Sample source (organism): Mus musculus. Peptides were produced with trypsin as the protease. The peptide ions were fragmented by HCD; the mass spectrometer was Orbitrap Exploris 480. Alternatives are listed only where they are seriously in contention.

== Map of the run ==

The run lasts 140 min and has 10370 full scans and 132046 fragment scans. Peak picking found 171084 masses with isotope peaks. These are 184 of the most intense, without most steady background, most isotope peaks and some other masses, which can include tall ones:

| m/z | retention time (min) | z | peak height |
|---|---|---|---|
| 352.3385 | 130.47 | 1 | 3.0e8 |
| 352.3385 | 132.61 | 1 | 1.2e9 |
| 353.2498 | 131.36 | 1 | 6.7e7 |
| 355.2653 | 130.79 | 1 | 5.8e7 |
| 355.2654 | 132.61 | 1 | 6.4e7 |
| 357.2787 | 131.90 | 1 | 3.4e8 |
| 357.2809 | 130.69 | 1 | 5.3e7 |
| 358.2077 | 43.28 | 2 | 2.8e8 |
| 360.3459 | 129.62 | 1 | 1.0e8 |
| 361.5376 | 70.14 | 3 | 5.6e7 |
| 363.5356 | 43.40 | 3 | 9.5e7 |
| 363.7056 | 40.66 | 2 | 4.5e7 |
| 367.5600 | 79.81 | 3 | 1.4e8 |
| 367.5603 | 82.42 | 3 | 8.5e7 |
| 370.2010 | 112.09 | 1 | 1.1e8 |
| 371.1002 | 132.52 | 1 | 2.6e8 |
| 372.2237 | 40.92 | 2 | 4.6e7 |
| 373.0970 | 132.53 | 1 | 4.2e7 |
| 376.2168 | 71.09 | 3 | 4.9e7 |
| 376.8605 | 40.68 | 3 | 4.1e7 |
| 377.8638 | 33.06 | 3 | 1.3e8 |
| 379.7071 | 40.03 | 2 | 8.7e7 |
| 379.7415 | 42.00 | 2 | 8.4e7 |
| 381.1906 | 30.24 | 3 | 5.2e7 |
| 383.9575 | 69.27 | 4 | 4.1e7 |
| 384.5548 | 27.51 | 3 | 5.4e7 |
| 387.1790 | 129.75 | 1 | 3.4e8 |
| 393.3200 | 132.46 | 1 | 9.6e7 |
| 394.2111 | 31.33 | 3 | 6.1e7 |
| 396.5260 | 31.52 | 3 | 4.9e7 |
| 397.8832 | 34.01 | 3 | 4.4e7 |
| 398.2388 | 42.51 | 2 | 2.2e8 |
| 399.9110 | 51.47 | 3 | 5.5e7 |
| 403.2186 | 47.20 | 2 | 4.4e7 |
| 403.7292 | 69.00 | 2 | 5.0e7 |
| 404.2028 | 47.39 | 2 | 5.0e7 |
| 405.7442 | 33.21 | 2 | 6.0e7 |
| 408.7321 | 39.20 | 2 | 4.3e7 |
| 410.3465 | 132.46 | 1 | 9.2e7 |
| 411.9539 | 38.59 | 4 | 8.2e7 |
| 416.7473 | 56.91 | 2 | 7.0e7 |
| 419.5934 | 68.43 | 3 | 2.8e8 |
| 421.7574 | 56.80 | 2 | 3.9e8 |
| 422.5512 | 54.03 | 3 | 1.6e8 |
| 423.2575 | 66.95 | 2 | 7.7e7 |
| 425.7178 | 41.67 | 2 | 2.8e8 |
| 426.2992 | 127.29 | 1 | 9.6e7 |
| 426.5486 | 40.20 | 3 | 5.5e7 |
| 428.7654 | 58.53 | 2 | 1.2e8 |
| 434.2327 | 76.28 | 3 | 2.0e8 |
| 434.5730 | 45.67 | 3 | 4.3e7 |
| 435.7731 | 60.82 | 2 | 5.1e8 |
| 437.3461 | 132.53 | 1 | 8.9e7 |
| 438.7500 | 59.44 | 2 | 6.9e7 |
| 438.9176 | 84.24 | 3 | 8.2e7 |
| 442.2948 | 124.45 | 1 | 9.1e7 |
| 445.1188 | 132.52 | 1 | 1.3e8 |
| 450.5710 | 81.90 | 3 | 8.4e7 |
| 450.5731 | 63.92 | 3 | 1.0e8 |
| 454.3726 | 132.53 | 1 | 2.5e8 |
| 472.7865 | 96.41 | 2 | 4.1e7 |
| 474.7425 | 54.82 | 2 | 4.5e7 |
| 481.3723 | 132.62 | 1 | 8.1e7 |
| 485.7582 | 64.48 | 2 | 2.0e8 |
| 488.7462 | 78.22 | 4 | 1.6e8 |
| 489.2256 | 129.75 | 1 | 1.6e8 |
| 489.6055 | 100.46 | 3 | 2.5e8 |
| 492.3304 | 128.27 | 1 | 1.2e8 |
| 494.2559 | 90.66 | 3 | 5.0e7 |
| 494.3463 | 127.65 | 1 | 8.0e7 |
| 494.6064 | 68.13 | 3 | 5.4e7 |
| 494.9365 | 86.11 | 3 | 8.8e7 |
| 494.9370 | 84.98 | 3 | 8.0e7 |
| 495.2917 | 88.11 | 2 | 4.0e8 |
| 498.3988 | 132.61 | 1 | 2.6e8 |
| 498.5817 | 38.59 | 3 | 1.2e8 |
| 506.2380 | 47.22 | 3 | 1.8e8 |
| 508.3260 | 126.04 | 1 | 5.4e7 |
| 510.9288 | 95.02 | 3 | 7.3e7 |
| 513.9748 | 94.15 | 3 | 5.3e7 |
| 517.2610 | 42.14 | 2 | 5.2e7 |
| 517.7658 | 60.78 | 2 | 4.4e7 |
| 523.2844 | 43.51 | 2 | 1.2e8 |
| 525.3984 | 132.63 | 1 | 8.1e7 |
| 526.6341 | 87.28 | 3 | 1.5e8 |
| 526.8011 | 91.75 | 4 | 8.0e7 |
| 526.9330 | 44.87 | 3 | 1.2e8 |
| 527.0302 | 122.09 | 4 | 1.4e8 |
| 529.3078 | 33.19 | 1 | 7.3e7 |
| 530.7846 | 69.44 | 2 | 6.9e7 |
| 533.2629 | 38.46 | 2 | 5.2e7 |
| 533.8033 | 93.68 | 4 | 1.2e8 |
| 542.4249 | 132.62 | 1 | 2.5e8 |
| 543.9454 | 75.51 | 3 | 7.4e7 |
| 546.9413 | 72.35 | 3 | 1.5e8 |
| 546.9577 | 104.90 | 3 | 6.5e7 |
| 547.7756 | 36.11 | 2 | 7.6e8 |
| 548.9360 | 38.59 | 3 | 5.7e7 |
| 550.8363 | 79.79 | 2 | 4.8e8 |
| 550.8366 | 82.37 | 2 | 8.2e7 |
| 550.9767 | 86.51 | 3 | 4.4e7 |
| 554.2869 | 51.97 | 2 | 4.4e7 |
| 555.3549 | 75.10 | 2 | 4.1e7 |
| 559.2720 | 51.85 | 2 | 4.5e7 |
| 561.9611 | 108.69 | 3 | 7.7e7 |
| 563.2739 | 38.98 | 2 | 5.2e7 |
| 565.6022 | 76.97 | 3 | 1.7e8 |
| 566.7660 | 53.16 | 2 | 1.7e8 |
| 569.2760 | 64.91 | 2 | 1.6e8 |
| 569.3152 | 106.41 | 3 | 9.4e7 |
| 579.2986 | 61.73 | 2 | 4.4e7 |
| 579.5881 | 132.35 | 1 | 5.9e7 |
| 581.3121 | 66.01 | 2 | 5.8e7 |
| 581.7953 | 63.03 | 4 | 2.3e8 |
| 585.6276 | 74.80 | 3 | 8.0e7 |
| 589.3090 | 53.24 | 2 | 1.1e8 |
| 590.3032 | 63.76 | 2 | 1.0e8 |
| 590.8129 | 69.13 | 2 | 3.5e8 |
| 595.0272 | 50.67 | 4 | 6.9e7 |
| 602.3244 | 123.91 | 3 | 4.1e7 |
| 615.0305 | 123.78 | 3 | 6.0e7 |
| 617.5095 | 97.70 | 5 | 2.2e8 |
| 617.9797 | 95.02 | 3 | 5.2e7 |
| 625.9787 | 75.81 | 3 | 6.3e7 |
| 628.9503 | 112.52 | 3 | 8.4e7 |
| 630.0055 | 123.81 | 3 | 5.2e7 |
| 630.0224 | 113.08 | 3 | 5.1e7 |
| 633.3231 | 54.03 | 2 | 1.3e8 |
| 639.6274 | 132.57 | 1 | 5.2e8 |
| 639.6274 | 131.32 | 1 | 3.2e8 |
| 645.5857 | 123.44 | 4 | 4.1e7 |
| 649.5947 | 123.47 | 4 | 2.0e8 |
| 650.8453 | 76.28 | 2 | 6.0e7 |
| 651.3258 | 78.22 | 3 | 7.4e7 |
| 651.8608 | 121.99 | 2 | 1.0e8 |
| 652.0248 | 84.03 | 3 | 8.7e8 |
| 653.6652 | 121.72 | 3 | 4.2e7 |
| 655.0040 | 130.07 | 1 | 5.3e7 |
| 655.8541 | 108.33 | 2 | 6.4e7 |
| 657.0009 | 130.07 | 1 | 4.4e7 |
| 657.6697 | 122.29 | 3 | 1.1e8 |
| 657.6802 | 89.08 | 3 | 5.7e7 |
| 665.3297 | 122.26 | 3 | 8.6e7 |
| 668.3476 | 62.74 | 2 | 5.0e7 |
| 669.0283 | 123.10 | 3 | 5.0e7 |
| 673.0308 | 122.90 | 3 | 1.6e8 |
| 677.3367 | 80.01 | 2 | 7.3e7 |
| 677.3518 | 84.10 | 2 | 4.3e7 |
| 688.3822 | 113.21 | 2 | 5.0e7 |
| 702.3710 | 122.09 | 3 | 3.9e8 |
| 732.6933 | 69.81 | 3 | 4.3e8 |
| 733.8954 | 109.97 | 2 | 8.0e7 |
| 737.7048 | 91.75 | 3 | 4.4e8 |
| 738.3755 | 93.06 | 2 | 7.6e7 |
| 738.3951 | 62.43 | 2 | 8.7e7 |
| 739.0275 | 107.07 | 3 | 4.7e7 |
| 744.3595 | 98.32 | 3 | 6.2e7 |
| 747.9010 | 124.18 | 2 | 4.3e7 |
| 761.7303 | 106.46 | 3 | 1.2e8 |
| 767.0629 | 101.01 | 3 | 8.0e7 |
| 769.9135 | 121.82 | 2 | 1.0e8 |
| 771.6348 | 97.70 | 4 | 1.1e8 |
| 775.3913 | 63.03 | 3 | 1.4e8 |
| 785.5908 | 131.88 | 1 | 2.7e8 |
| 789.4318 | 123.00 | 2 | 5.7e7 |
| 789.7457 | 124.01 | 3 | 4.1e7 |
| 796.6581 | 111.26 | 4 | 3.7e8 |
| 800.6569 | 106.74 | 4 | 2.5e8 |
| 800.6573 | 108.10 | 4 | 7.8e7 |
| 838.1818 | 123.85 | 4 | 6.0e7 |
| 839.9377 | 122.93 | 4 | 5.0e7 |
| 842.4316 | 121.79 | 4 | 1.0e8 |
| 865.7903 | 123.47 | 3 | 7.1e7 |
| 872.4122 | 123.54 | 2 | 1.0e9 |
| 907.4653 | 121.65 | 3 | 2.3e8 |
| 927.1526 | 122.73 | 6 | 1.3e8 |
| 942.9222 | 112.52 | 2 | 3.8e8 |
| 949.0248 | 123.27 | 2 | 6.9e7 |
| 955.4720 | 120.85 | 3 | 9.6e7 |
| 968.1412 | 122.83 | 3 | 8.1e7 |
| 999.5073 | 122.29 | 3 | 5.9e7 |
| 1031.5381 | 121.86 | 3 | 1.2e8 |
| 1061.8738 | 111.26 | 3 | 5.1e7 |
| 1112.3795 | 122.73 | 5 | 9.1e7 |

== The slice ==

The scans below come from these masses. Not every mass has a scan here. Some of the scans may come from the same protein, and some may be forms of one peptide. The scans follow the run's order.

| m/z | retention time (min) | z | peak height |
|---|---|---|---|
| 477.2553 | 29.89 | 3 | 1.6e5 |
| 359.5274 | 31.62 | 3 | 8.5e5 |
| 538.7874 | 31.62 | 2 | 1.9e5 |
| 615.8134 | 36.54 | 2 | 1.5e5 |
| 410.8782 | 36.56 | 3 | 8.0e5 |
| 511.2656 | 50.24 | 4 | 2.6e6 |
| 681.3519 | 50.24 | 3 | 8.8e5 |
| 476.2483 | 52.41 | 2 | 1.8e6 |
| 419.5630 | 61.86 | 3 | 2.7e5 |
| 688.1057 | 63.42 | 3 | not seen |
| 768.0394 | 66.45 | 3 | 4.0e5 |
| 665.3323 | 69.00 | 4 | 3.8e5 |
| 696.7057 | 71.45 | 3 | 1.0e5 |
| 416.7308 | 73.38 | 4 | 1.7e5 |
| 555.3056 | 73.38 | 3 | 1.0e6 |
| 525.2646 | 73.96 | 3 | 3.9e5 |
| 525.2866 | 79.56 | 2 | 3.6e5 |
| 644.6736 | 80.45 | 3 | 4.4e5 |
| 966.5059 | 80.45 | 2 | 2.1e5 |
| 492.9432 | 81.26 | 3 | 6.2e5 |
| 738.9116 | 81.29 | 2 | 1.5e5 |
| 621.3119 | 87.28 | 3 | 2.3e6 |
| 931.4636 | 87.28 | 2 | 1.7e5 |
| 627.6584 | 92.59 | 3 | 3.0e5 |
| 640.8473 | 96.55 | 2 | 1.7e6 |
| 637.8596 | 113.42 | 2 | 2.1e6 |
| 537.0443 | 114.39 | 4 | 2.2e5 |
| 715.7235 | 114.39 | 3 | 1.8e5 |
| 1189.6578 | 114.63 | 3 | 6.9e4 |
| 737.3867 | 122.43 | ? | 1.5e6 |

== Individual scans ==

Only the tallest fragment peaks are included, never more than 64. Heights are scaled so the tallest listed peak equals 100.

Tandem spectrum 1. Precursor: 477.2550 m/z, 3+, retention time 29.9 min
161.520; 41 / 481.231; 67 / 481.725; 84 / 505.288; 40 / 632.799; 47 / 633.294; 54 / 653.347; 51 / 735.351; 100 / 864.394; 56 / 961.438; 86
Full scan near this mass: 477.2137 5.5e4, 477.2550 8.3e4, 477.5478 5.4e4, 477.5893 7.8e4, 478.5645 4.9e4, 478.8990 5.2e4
Peptide call: AKGLVPEDDTKEK
Reliability: 90%
Other contenders: n/a
Assigned peaks:
ion	m/z
y8(2+)	481.231
y6	735.351
y7	864.394
y8	961.438

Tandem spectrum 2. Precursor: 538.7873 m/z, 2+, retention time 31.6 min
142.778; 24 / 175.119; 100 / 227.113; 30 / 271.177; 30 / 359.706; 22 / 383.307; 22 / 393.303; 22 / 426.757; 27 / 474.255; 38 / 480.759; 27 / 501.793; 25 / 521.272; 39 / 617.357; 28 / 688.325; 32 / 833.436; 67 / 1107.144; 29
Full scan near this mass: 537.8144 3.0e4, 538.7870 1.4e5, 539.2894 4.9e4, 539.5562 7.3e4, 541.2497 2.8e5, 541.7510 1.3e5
Peptide call: SRSEVELTR
Reliability: 99%
Other contenders: n/a
Assigned peaks:
ion	m/z
y1	175.119
b2-NH3	227.113
y5	617.357
b6	688.325
y7	833.436

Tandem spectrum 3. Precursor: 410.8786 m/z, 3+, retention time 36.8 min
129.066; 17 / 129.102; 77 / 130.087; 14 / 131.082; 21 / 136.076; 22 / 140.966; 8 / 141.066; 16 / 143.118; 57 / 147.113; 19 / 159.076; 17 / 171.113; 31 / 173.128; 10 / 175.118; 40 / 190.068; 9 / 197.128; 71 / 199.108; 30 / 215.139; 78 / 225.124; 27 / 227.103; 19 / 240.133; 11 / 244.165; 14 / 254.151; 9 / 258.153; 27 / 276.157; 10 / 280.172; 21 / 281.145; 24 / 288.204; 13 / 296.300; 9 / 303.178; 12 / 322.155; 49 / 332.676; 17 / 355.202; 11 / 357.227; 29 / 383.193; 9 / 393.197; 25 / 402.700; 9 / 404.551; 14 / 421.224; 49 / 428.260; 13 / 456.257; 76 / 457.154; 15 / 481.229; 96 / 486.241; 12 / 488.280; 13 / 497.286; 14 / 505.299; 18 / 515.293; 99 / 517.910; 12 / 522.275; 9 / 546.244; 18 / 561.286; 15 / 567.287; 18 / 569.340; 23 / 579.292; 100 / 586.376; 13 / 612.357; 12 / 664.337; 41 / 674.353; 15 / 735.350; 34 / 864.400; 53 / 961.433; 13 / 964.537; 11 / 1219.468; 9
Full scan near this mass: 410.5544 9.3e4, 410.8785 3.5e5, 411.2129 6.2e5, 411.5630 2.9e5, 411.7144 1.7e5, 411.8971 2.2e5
Against scan 1, the neutral mass is about 199.13 Da lighter. Recurring here: scan 1's y6, y7, y8 and y8(2+).
Peptide call: GLVPEDDTKEK
Reliability: 99%
Other contenders: n/a
Assigned peaks:
ion	m/z
y1-H2O	129.102
y1-NH3	130.087
a2	143.118
y1	147.113
b2	171.113
y2	276.157
y8(2+)	481.229
y4-NH3	488.280
y4	505.299
y6	735.350
y7	864.400
y8	961.433

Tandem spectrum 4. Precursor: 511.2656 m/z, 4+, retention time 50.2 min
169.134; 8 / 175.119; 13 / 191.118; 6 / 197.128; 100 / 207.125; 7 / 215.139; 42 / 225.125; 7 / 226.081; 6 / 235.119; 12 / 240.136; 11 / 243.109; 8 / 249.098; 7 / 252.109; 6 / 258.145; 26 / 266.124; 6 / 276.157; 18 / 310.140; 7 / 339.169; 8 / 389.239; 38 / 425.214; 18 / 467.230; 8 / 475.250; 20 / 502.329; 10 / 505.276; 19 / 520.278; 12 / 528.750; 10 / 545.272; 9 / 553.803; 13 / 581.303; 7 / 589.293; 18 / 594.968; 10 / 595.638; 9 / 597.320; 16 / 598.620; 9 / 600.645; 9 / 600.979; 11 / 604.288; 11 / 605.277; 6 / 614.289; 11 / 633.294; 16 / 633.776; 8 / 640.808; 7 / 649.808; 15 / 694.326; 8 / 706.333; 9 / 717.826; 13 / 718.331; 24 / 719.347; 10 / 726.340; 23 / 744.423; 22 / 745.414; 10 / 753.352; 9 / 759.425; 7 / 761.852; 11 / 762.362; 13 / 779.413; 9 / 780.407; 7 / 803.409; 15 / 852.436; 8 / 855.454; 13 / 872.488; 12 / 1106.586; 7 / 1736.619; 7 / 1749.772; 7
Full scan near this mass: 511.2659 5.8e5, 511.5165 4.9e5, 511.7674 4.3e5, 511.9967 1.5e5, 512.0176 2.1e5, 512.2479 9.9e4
Peptide call: EINQHNISPHQGNAILEK
Reliability: 99%
Other contenders: n/a
Assigned peaks:
ion	m/z
PH-CO internal	207.125
a2	215.139
b2-H2O	225.125
PH internal	235.119
NQ internal	243.109
HN internal	252.109
y2-H2O	258.145
QH internal	266.124
y2	276.157
b3-H2O	339.169
y3	389.239
b7(2+)	425.214
b4-H2O	467.230
y4	502.329
y9(2+)	505.276
y10(2+)	553.803
y11(2+)	597.320
y16(3+)	600.645
y16(3+)+i	600.979
b5-H2O	604.288
b5-NH3	605.277
b11-H2O(2+)	640.808
b11(2+)	649.808
b6-H2O	718.331
b13-H2O(2+)	726.340
y7	744.423
b14-H2O(2+)	761.852
b14-NH3(2+)	762.362
y14(2+)	779.413
y8-NH3	855.454
y8	872.488
y10	1106.586

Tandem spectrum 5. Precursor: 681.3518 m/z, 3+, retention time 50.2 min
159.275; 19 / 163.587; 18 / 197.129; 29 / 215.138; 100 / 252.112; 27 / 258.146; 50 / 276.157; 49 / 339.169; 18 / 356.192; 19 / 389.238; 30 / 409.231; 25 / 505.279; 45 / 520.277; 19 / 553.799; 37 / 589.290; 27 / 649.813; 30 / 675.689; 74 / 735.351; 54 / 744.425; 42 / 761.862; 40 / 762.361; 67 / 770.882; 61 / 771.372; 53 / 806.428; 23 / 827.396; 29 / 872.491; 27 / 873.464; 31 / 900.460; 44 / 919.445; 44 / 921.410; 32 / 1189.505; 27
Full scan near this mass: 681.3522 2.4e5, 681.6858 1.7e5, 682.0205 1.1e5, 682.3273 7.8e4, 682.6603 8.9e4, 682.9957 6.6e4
The same neutral mass as scan 4, in a different charge state and at about the same time. Recurring here: that scan's b11(2+), y2, y3, y7, y8, y9(2+) and y10(2+).
Peptide call: EINQHNISPHQGNAILEK
Reliability: 90%
Other contenders: n/a
Assigned peaks:
ion	m/z
a2	215.138
y2-H2O	258.146
y2	276.157
b3-H2O	339.169
INQ internal	356.192
y3	389.238
y9(2+)	505.279
y10(2+)	553.799
b11(2+)	649.813
precursor-NH3(3+)	675.689
b13(2+)	735.351
y7	744.425
b14-H2O(2+)	761.862
b14-NH3(2+)	762.361
y14-NH3(2+)	770.882
b15(2+)	827.396
y8	872.491
y16(2+)	900.460
b8-NH3	919.445

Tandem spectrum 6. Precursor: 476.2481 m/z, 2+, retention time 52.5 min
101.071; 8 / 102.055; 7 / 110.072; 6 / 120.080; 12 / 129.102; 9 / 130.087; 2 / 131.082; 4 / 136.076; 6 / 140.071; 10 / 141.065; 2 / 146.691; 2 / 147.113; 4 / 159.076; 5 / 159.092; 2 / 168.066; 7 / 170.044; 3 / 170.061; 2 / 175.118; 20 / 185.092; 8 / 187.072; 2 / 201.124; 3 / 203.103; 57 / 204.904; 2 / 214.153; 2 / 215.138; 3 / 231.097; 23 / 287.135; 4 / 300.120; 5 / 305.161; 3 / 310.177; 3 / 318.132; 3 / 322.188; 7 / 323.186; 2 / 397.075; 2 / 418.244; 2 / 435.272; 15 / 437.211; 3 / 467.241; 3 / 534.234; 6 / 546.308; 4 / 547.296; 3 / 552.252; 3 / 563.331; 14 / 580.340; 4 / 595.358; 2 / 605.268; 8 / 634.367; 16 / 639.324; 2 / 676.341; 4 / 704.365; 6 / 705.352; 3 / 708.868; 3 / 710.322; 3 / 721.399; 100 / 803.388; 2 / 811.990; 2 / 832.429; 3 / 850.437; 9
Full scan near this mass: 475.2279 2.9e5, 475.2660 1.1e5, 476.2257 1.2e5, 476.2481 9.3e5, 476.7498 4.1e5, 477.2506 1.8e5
Peptide call: TESAQLFR
Reliability: 99%
Other contenders: n/a
Assigned peaks:
ion	m/z
imm. Q	101.071
imm. E	102.055
imm. F	120.080
SA-CO internal	131.082
SA-H2O internal	141.065
SA internal	159.076
y1	175.118
a2	203.103
b2	231.097
SAQ internal	287.135
b3-H2O	300.120
y2-NH3	305.161
b3	318.132
y2	322.188
y3-NH3	418.244
y3	435.272
precursor-H2O(2+)	467.241
y4-NH3	546.308
y4	563.331
y5	634.367
y6-NH3	704.365
y6	721.399
y7-H2O	832.429
y7	850.437

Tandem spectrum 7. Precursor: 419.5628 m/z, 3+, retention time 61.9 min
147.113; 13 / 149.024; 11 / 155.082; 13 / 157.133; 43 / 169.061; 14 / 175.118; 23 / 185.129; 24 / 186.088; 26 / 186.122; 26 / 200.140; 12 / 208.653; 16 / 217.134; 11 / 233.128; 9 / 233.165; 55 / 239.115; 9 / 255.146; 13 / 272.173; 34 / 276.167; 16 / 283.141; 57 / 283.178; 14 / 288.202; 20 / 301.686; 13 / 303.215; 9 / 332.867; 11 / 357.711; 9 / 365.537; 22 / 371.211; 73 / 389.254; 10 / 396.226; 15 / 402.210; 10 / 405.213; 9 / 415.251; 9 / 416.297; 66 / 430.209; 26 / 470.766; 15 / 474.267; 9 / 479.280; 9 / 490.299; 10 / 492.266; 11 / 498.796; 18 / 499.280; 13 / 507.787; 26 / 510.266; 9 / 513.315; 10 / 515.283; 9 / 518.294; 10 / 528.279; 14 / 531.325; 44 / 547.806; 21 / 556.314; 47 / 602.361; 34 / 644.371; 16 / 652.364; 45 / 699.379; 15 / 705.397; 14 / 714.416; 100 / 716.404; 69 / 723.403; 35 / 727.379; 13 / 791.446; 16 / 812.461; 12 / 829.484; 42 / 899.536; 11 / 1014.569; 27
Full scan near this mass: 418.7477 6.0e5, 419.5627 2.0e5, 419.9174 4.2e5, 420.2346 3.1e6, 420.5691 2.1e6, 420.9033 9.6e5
Peptide call: NITHFGPTTLR
Reliability: 90%
Other contenders: n/a
Assigned peaks:
ion	m/z
y1	175.118
y3-H2O(2+)	186.122
a2	200.140
y2	288.202
y3	389.254
y7(2+)	396.226
y4	490.299
y9(2+)	515.283
y6	644.371
y7	791.446
Likely interfering peptide: FPGQLNADLRK [z=3] - y1 147.113, y2 303.215, y3 416.297, b4 430.209, y4 531.325, y5 602.361, y6 716.404, y9 1014.569

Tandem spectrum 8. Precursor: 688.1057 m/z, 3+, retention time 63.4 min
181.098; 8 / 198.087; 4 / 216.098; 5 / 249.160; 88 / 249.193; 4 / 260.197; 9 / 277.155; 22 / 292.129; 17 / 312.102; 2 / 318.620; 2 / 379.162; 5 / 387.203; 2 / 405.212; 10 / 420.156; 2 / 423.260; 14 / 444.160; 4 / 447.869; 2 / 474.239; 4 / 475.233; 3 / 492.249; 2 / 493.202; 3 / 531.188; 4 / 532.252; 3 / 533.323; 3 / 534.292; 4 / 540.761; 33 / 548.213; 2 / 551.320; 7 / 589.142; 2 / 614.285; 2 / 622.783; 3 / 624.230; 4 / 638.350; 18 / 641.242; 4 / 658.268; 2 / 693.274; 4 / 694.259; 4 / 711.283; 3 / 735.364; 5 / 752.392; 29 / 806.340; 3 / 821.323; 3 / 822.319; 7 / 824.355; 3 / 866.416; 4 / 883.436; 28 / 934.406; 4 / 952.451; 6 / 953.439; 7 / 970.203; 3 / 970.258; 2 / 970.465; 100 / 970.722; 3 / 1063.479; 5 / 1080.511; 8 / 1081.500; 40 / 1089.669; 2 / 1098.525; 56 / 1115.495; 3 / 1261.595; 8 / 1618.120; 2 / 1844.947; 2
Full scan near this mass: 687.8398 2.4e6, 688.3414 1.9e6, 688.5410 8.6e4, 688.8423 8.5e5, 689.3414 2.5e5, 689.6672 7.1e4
Peptide call: not identified

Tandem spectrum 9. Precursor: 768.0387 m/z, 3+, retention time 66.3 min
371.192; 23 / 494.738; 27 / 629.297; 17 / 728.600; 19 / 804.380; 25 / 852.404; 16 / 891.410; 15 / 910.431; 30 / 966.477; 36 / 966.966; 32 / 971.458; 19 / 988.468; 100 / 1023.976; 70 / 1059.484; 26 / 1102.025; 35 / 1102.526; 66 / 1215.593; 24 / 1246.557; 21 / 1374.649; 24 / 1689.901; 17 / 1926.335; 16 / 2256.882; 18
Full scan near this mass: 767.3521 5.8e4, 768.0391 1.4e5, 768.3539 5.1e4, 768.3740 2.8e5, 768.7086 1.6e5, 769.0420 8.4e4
Peptide call: VGVDLDESLKEEPSSQQEANK
Reliability: 90%
Other contenders: n/a
Assigned peaks:
ion	m/z
b4	371.192
y9(2+)	494.738
y7	804.380
y15(2+)	852.404
y8	891.410
y9	988.468
y18(2+)	1023.976
y20(2+)	1102.025
y20(2+)+i	1102.526
y11	1246.557
y12	1374.649

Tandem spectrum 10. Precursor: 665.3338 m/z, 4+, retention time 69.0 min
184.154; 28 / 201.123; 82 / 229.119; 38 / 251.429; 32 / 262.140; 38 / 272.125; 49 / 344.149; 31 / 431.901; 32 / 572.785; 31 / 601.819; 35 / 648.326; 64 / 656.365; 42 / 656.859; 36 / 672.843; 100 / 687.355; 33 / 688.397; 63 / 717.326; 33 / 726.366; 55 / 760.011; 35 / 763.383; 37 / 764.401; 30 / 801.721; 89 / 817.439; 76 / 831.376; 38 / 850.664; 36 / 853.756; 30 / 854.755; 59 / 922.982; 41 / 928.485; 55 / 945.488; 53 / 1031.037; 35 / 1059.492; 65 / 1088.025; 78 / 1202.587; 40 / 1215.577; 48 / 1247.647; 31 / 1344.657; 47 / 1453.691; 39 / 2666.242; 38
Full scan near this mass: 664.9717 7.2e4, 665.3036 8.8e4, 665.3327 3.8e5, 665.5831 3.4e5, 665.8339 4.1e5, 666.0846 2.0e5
Compared with scan 9, the neutral mass is about 356.21 Da heavier. Moved by the same mass, divided by the ion's charge: that scan's y8 to 1247.647 (y11 here), y9 to 1344.657 (y12 here), y9(2+) to 672.843 (y12(2+) here).
Peptide call: VGVDLDESLKEEPSSQQEANKLDK
Reliability: 90%
Other contenders: n/a
Assigned peaks:
ion	m/z
SL internal	201.123
DL internal	229.119
y2	262.140
GVD internal	272.125
y12(2+)	672.843
y18(3+)	687.355
y6	688.397
y20(3+)	763.383
y21(3+)	801.721
y7	817.439
y23(3+)	853.756
y8-NH3	928.485
y8	945.488
y19(2+)	1088.025
y11	1247.647
y12	1344.657

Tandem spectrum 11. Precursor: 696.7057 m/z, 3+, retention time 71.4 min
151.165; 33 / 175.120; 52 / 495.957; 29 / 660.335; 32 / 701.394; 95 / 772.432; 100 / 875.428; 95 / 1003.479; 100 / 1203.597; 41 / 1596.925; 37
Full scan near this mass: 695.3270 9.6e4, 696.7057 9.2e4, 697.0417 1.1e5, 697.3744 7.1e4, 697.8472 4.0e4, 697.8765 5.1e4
Peptide call: RTLTGTAALTVQSQEENLR
Reliability: 90%
Other contenders: n/a
Assigned peaks:
ion	m/z
y1	175.120
y5	660.335
b7	701.394
b8	772.432
y7	875.428
y8	1003.479
y10	1203.597

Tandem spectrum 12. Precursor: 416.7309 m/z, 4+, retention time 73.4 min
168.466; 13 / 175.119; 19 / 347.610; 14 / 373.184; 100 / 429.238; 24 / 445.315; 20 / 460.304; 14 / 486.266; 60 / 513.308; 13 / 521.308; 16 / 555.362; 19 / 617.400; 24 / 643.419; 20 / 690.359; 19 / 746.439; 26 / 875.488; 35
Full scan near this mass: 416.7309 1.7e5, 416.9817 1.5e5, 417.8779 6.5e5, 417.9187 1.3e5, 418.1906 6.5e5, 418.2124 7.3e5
Peptide call: RTDIFGVEETAIGKK
Reliability: 99%
Other contenders: n/a
Assigned peaks:
ion	m/z
b3	373.184
y8-H2O(2+)	429.238
y4	445.315
b4	486.266
y6	617.400
b6	690.359
y7	746.439
y8	875.488

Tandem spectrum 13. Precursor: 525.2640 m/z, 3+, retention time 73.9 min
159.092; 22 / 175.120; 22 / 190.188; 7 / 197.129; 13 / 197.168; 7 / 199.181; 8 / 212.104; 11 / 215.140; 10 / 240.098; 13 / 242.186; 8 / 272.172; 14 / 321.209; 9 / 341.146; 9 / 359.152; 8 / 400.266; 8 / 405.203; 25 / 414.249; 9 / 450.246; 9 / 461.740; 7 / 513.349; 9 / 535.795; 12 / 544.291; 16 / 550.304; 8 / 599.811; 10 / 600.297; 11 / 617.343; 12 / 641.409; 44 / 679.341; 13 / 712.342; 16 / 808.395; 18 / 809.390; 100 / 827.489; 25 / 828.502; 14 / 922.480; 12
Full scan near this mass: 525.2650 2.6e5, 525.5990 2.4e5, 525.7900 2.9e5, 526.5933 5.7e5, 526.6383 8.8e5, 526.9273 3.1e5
Peptide call: EQTQEMWGALKPR
Reliability: 99%
Other contenders: n/a
Assigned peaks:
ion	m/z
imm. W	159.092
y1	175.120
b2-H2O	240.098
LK internal	242.186
y2	272.172
y6(2+)	321.209
b3-H2O	341.146
b3	359.152
y3	400.266
y7(2+)	414.249
y4	513.349
y9(2+)	544.291
y10-NH3(2+)	599.811
y6	641.409
y7	827.489

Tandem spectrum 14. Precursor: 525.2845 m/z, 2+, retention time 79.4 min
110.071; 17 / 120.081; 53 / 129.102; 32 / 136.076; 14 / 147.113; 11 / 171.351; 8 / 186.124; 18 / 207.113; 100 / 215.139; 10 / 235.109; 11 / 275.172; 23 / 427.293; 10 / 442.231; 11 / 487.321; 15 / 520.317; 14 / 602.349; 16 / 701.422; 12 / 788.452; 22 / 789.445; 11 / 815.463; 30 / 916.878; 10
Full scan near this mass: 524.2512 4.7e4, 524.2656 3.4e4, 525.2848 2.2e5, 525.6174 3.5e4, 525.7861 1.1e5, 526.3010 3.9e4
Peptide call: SFNVDLVAGK
Reliability: 99%
Other contenders: n/a
Assigned peaks:
ion	m/z
imm. F	120.081
y1-H2O	129.102
y1	147.113
y2-H2O	186.124
a2	207.113
b2	235.109
y3	275.172
NVDL internal	442.231
y5	487.321
y6	602.349
y7	701.422
y8	815.463

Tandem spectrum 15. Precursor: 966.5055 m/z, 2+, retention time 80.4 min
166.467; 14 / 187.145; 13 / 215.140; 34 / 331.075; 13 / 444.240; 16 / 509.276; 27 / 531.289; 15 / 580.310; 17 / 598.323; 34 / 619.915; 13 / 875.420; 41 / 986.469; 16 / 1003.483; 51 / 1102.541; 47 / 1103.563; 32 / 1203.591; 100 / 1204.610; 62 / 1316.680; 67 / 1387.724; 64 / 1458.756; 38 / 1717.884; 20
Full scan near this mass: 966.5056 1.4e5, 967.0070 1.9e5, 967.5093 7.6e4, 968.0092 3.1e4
Compared with scan 11, this peptide measures about 156.10 Da lighter. The peaks in common include scan 11's y7, y8 and y10.
Peptide call: TLTGTAALTVQSQEENLR
Reliability: 99%
Other contenders: n/a
Assigned peaks:
ion	m/z
a2	187.145
b2	215.140
y4	531.289
b7-H2O	598.323
y7	875.420
y8-NH3	986.469
y8	1003.483
y9	1102.541
y10	1203.591
y11	1316.680
y12	1387.724
y13	1458.756
y16	1717.884

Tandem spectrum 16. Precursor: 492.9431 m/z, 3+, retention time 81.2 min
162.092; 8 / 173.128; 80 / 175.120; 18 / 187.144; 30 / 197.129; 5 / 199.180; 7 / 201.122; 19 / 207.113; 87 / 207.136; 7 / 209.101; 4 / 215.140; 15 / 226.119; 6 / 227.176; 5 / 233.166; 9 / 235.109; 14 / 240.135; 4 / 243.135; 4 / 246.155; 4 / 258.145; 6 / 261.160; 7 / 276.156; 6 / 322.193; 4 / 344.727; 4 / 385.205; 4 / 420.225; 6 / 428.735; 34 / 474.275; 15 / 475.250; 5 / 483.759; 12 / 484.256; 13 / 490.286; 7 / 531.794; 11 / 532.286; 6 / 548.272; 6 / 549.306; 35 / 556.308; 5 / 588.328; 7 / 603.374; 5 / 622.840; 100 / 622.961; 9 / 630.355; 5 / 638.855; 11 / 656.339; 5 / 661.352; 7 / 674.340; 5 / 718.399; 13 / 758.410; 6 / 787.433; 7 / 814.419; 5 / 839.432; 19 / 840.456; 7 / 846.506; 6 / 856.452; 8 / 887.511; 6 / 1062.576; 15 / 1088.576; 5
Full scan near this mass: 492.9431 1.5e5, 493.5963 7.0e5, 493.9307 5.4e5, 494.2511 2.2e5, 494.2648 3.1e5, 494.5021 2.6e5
Peptide call: SLTLDTKDLTIEK
Reliability: 99%
Other contenders: n/a
Assigned peaks:
ion	m/z
a2	173.128
b2	201.122
y2-H2O	258.145
y2	276.156
y8(2+)	474.275
y4	490.286
y9(2+)	531.794
y10(2+)	588.328
y5	603.374
y11(2+)	638.855
y6	718.399
y7	846.506
b8-H2O	856.452
y9	1062.576
b10	1088.576

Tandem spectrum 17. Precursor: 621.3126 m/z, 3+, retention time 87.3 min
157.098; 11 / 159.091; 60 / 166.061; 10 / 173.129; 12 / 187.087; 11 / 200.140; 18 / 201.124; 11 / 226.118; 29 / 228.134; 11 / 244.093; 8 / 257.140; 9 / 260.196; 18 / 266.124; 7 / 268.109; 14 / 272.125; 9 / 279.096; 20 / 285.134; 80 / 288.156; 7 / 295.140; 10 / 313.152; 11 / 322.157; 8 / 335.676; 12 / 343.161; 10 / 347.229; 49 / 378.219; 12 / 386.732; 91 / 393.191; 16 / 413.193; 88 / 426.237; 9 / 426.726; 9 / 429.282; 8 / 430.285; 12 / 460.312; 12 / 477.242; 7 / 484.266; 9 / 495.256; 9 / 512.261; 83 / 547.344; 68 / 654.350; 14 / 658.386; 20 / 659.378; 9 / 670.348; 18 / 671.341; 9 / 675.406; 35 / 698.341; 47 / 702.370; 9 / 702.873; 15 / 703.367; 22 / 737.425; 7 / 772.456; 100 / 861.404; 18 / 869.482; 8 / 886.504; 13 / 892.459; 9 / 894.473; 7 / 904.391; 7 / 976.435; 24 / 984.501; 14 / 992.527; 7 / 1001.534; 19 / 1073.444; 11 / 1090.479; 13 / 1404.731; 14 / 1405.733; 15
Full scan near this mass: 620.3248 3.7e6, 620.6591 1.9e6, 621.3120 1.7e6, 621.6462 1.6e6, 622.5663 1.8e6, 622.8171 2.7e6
Peptide call: FHQVWYDNPQSISLK
Reliability: 99%
Other contenders: n/a
Assigned peaks:
ion	m/z
imm. W	159.091
SI-CO internal	173.129
QV-CO internal	200.140
SI internal	201.124
PQ internal	226.118
QV internal	228.134
a2	257.140
y2	260.196
HQ internal	266.124
YD internal	279.096
b2	285.134
SIS internal	288.156
PQS-H2O internal	295.140
PQS internal	313.152
y3	347.229
y7-NH3(2+)	378.219
y7(2+)	386.732
b3	413.193
PQSI internal	426.237
y4	460.312
a4	484.266
b4	512.261
y5	547.344
a5	670.348
y6	675.406
b5	698.341
y7	772.456
b6	861.404
y8-NH3	869.482
y8	886.504
b7	976.435
y9-NH3	984.501
y9	1001.534
b8-NH3	1073.444
b8	1090.479

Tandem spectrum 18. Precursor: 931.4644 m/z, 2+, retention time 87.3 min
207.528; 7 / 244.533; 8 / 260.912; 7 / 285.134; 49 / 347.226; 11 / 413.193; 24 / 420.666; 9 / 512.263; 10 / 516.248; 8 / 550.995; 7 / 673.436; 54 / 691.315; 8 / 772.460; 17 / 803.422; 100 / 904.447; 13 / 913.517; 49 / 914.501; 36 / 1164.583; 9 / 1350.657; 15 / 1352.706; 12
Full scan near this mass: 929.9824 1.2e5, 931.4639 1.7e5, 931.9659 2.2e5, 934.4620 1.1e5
The same neutral mass as scan 17, at another charge and at about the same time. The peaks in common include scan 17's b2, b3, b4, y3 and y7.
Peptide call: FHQVWYDNPQSISLK
Reliability: 90%
Other contenders: n/a
Assigned peaks:
ion	m/z
b2	285.134
y3	347.226
b3	413.193
b4	512.263
y7	772.460
y10	1164.583
y11	1350.657

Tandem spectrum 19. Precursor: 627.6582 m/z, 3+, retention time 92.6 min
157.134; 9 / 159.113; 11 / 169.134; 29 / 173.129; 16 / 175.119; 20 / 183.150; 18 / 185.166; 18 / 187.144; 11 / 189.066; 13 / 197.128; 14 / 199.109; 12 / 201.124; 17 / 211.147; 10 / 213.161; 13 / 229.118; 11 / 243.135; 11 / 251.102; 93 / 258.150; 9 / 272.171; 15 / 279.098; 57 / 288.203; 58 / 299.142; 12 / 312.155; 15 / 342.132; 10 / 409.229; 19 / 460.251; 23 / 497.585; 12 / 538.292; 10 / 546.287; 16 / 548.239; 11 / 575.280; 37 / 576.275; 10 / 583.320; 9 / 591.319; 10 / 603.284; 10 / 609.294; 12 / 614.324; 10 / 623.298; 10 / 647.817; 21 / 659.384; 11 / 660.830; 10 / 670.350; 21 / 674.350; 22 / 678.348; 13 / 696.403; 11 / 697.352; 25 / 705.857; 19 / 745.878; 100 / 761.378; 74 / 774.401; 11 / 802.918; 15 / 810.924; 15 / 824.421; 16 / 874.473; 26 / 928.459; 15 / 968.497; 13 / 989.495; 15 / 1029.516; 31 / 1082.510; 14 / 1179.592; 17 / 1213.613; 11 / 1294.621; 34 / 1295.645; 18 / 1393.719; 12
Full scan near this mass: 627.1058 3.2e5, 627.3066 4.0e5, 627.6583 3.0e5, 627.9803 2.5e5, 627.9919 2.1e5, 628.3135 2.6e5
Peptide call: FKDLSSIDTLSVDGDIR
Reliability: 99%
Other contenders: n/a
Assigned peaks:
ion	m/z
y1	175.119
y2	288.203
y4	460.251
y5	575.280
b5	591.319
y6	674.350
b6	678.348
y14(2+)	745.878
y7	761.378
b7-NH3	774.401
y8	874.473
b9-H2O	989.495

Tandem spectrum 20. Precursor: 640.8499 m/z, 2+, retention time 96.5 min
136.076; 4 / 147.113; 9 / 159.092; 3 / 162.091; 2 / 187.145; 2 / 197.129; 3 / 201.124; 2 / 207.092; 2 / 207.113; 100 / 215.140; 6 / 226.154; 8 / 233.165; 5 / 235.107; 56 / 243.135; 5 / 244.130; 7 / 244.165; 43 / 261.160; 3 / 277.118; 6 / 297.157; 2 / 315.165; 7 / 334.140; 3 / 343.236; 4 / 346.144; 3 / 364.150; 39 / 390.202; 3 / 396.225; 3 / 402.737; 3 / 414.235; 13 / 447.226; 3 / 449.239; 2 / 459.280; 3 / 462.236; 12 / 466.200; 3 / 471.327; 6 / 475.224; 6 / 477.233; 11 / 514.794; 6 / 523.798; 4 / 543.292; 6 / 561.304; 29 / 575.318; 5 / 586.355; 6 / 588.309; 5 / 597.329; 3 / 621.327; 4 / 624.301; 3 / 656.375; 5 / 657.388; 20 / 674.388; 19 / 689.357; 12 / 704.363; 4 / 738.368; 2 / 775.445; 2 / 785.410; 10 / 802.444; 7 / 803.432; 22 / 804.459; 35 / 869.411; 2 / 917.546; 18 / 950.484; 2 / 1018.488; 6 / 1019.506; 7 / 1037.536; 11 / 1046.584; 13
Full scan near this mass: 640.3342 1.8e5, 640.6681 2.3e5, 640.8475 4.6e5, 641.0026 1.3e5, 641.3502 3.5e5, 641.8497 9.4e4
Peptide call: SFELFADKVPK
Reliability: 99%
Other contenders: n/a
Assigned peaks:
ion	m/z
y1	147.113
VP internal	197.129
a2	207.113
EL-CO internal	215.140
y2-H2O	226.154
LF-CO internal	233.165
b2	235.107
EL internal	243.135
DK internal	244.130
y2	244.165
LF internal	261.160
FE internal	277.118
ADK internal	315.165
FAD internal	334.140
y3	343.236
b3-H2O	346.144
b3	364.150
FEL internal	390.202
y7(2+)	402.737
ADKV internal	414.235
LFAD internal	447.226
a4	449.239
y8(2+)	459.280
FADK internal	462.236
y4	471.327
b4	477.233
y9-H2O(2+)	514.794
y9(2+)	523.798
y5	586.355
y10(2+)	597.329
b5	624.301
y6	657.388
y7	804.459
y8	917.546
b9-H2O	1019.506
b9	1037.536
y9	1046.584

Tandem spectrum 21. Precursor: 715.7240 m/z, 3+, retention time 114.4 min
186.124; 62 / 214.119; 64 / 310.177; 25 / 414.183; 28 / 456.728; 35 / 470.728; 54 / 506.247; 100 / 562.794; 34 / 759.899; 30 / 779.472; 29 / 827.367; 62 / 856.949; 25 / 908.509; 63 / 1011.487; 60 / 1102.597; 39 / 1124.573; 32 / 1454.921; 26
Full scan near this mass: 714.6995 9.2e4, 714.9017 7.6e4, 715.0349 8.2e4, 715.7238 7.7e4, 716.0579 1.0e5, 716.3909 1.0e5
Peptide call: THRTDSEIALLEGLTVVYK
Reliability: 90%
Other contenders: n/a
Assigned peaks:
ion	m/z
y2	310.177
b7(2+)	414.183
b8(2+)	470.728
b9(2+)	506.247
b10(2+)	562.794
b14-H2O(2+)	759.899
y7	779.472
b7	827.367
y8	908.509
b9	1011.487
b10	1124.573

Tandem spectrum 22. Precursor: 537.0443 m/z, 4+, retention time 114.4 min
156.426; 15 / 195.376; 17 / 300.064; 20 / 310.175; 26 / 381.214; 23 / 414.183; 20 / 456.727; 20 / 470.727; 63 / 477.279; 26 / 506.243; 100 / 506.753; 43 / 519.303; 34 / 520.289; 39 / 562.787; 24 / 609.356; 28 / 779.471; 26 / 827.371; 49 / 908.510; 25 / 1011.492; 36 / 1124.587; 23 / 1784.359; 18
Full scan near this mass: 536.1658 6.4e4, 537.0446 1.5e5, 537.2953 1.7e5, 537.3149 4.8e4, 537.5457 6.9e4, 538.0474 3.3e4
The same neutral mass as scan 21, in a different charge state and at about the same time. Shared peaks include scan 21's b8(2+), b9, b9(2+), b10, b10(2+), y2, y7 and y8.
Peptide call: THRTDSEIALLEGLTVVYK
Reliability: 90%
Other contenders: n/a
Assigned peaks:
ion	m/z
y2	310.175
b7(2+)	414.183
b8(2+)	470.727
b9(2+)	506.243
b10(2+)	562.787
y5	609.356
y7	779.471
b7	827.371
y8	908.510
b9	1011.492
b10	1124.587

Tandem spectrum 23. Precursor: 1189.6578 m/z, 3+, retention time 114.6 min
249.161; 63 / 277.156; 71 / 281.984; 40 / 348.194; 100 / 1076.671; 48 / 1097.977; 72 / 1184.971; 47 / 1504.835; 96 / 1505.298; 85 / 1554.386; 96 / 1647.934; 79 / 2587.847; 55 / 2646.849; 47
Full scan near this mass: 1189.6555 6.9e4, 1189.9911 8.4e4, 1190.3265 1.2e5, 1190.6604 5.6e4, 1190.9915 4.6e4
Peptide call: unidentified

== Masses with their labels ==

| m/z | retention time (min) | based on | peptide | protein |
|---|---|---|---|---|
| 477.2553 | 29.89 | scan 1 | AKGLVPEDDTKEK | Sf3a1 |
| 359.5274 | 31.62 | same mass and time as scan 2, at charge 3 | SRSEVELTR | Gmpr2 |
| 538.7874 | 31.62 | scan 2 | SRSEVELTR | Gmpr2 |
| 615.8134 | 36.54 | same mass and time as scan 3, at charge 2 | GLVPEDDTKEK | Sf3a1 |
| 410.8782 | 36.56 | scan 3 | GLVPEDDTKEK | Sf3a1 |
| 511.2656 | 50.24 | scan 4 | EINQHNISPHQGNAILEK | Slc9a9 |
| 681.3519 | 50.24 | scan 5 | EINQHNISPHQGNAILEK | Slc9a9 |
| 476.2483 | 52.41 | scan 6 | TESAQLFR | Slc9a9 |
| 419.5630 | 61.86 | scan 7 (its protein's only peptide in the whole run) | NITHFGPTTLR | Thumpd3 (rests on one peptide) |
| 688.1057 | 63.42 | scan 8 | unlabelled | - |
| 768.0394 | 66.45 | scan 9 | VGVDLDESLKEEPSSQQEANK | Slc9a9 |
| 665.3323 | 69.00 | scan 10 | VGVDLDESLKEEPSSQQEANKLDK | Slc9a9 |
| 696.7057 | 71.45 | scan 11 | RTLTGTAALTVQSQEENLR | Lta4h |
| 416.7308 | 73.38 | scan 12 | RTDIFGVEETAIGKK | Sf3a1 |
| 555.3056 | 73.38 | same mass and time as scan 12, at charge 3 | RTDIFGVEETAIGKK | Sf3a1 |
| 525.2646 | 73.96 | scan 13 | EQTQEMWGALKPR | Ctbs |
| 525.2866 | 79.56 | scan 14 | SFNVDLVAGK | Lgals8 |
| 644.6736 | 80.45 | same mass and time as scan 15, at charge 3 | TLTGTAALTVQSQEENLR | Lta4h |
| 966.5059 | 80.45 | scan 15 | TLTGTAALTVQSQEENLR | Lta4h |
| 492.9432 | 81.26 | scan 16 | SLTLDTKDLTIEK | Lta4h |
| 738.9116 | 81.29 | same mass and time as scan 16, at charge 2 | SLTLDTKDLTIEK | Lta4h |
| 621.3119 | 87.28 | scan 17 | FHQVWYDNPQSISLK | Ctbs |
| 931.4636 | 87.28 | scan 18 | FHQVWYDNPQSISLK | Ctbs |
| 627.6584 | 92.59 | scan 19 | FKDLSSIDTLSVDGDIR | Lgals8 |
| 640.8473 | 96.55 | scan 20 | SFELFADKVPK | Ppia |
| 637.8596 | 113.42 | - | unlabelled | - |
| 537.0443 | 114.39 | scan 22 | THRTDSEIALLEGLTVVYK | Copz1 |
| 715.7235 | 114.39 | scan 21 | THRTDSEIALLEGLTVVYK | Copz1 |
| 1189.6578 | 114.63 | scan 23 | unlabelled | - |
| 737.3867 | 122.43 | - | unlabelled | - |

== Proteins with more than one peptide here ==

- Scans 1, 3 and 12: 3 peptides of Splicing factor 3A subunit 1 (Sf3a1, Q8K4Z5). These scans cover residues 471-485 and 530-542 of its 791 residues.
- Scans 4, 5, 6, 9 and 10: 4 peptides of Sodium/hydrogen exchanger 9 (Slc9a9, Q8BZ00). These scans cover residues 109-126, 491-514 and 519-526 of its 644 residues.
- Scans 11, 15 and 16: 3 peptides of Leukotriene A-4 hydrolase (Lta4h, P24527). These scans cover residues 33-64 of its 611 residues.
- Scans 13, 17 and 18: 2 peptides of Di-N-acetylchitobiase (Ctbs, Q8R242). These scans cover residues 309-323 and 353-365 of its 366 residues.
- Scans 14 and 19: 2 peptides of Galectin-8 (Lgals8, Q9JL15). These scans cover residues 212-221 and 293-309 of its 316 residues.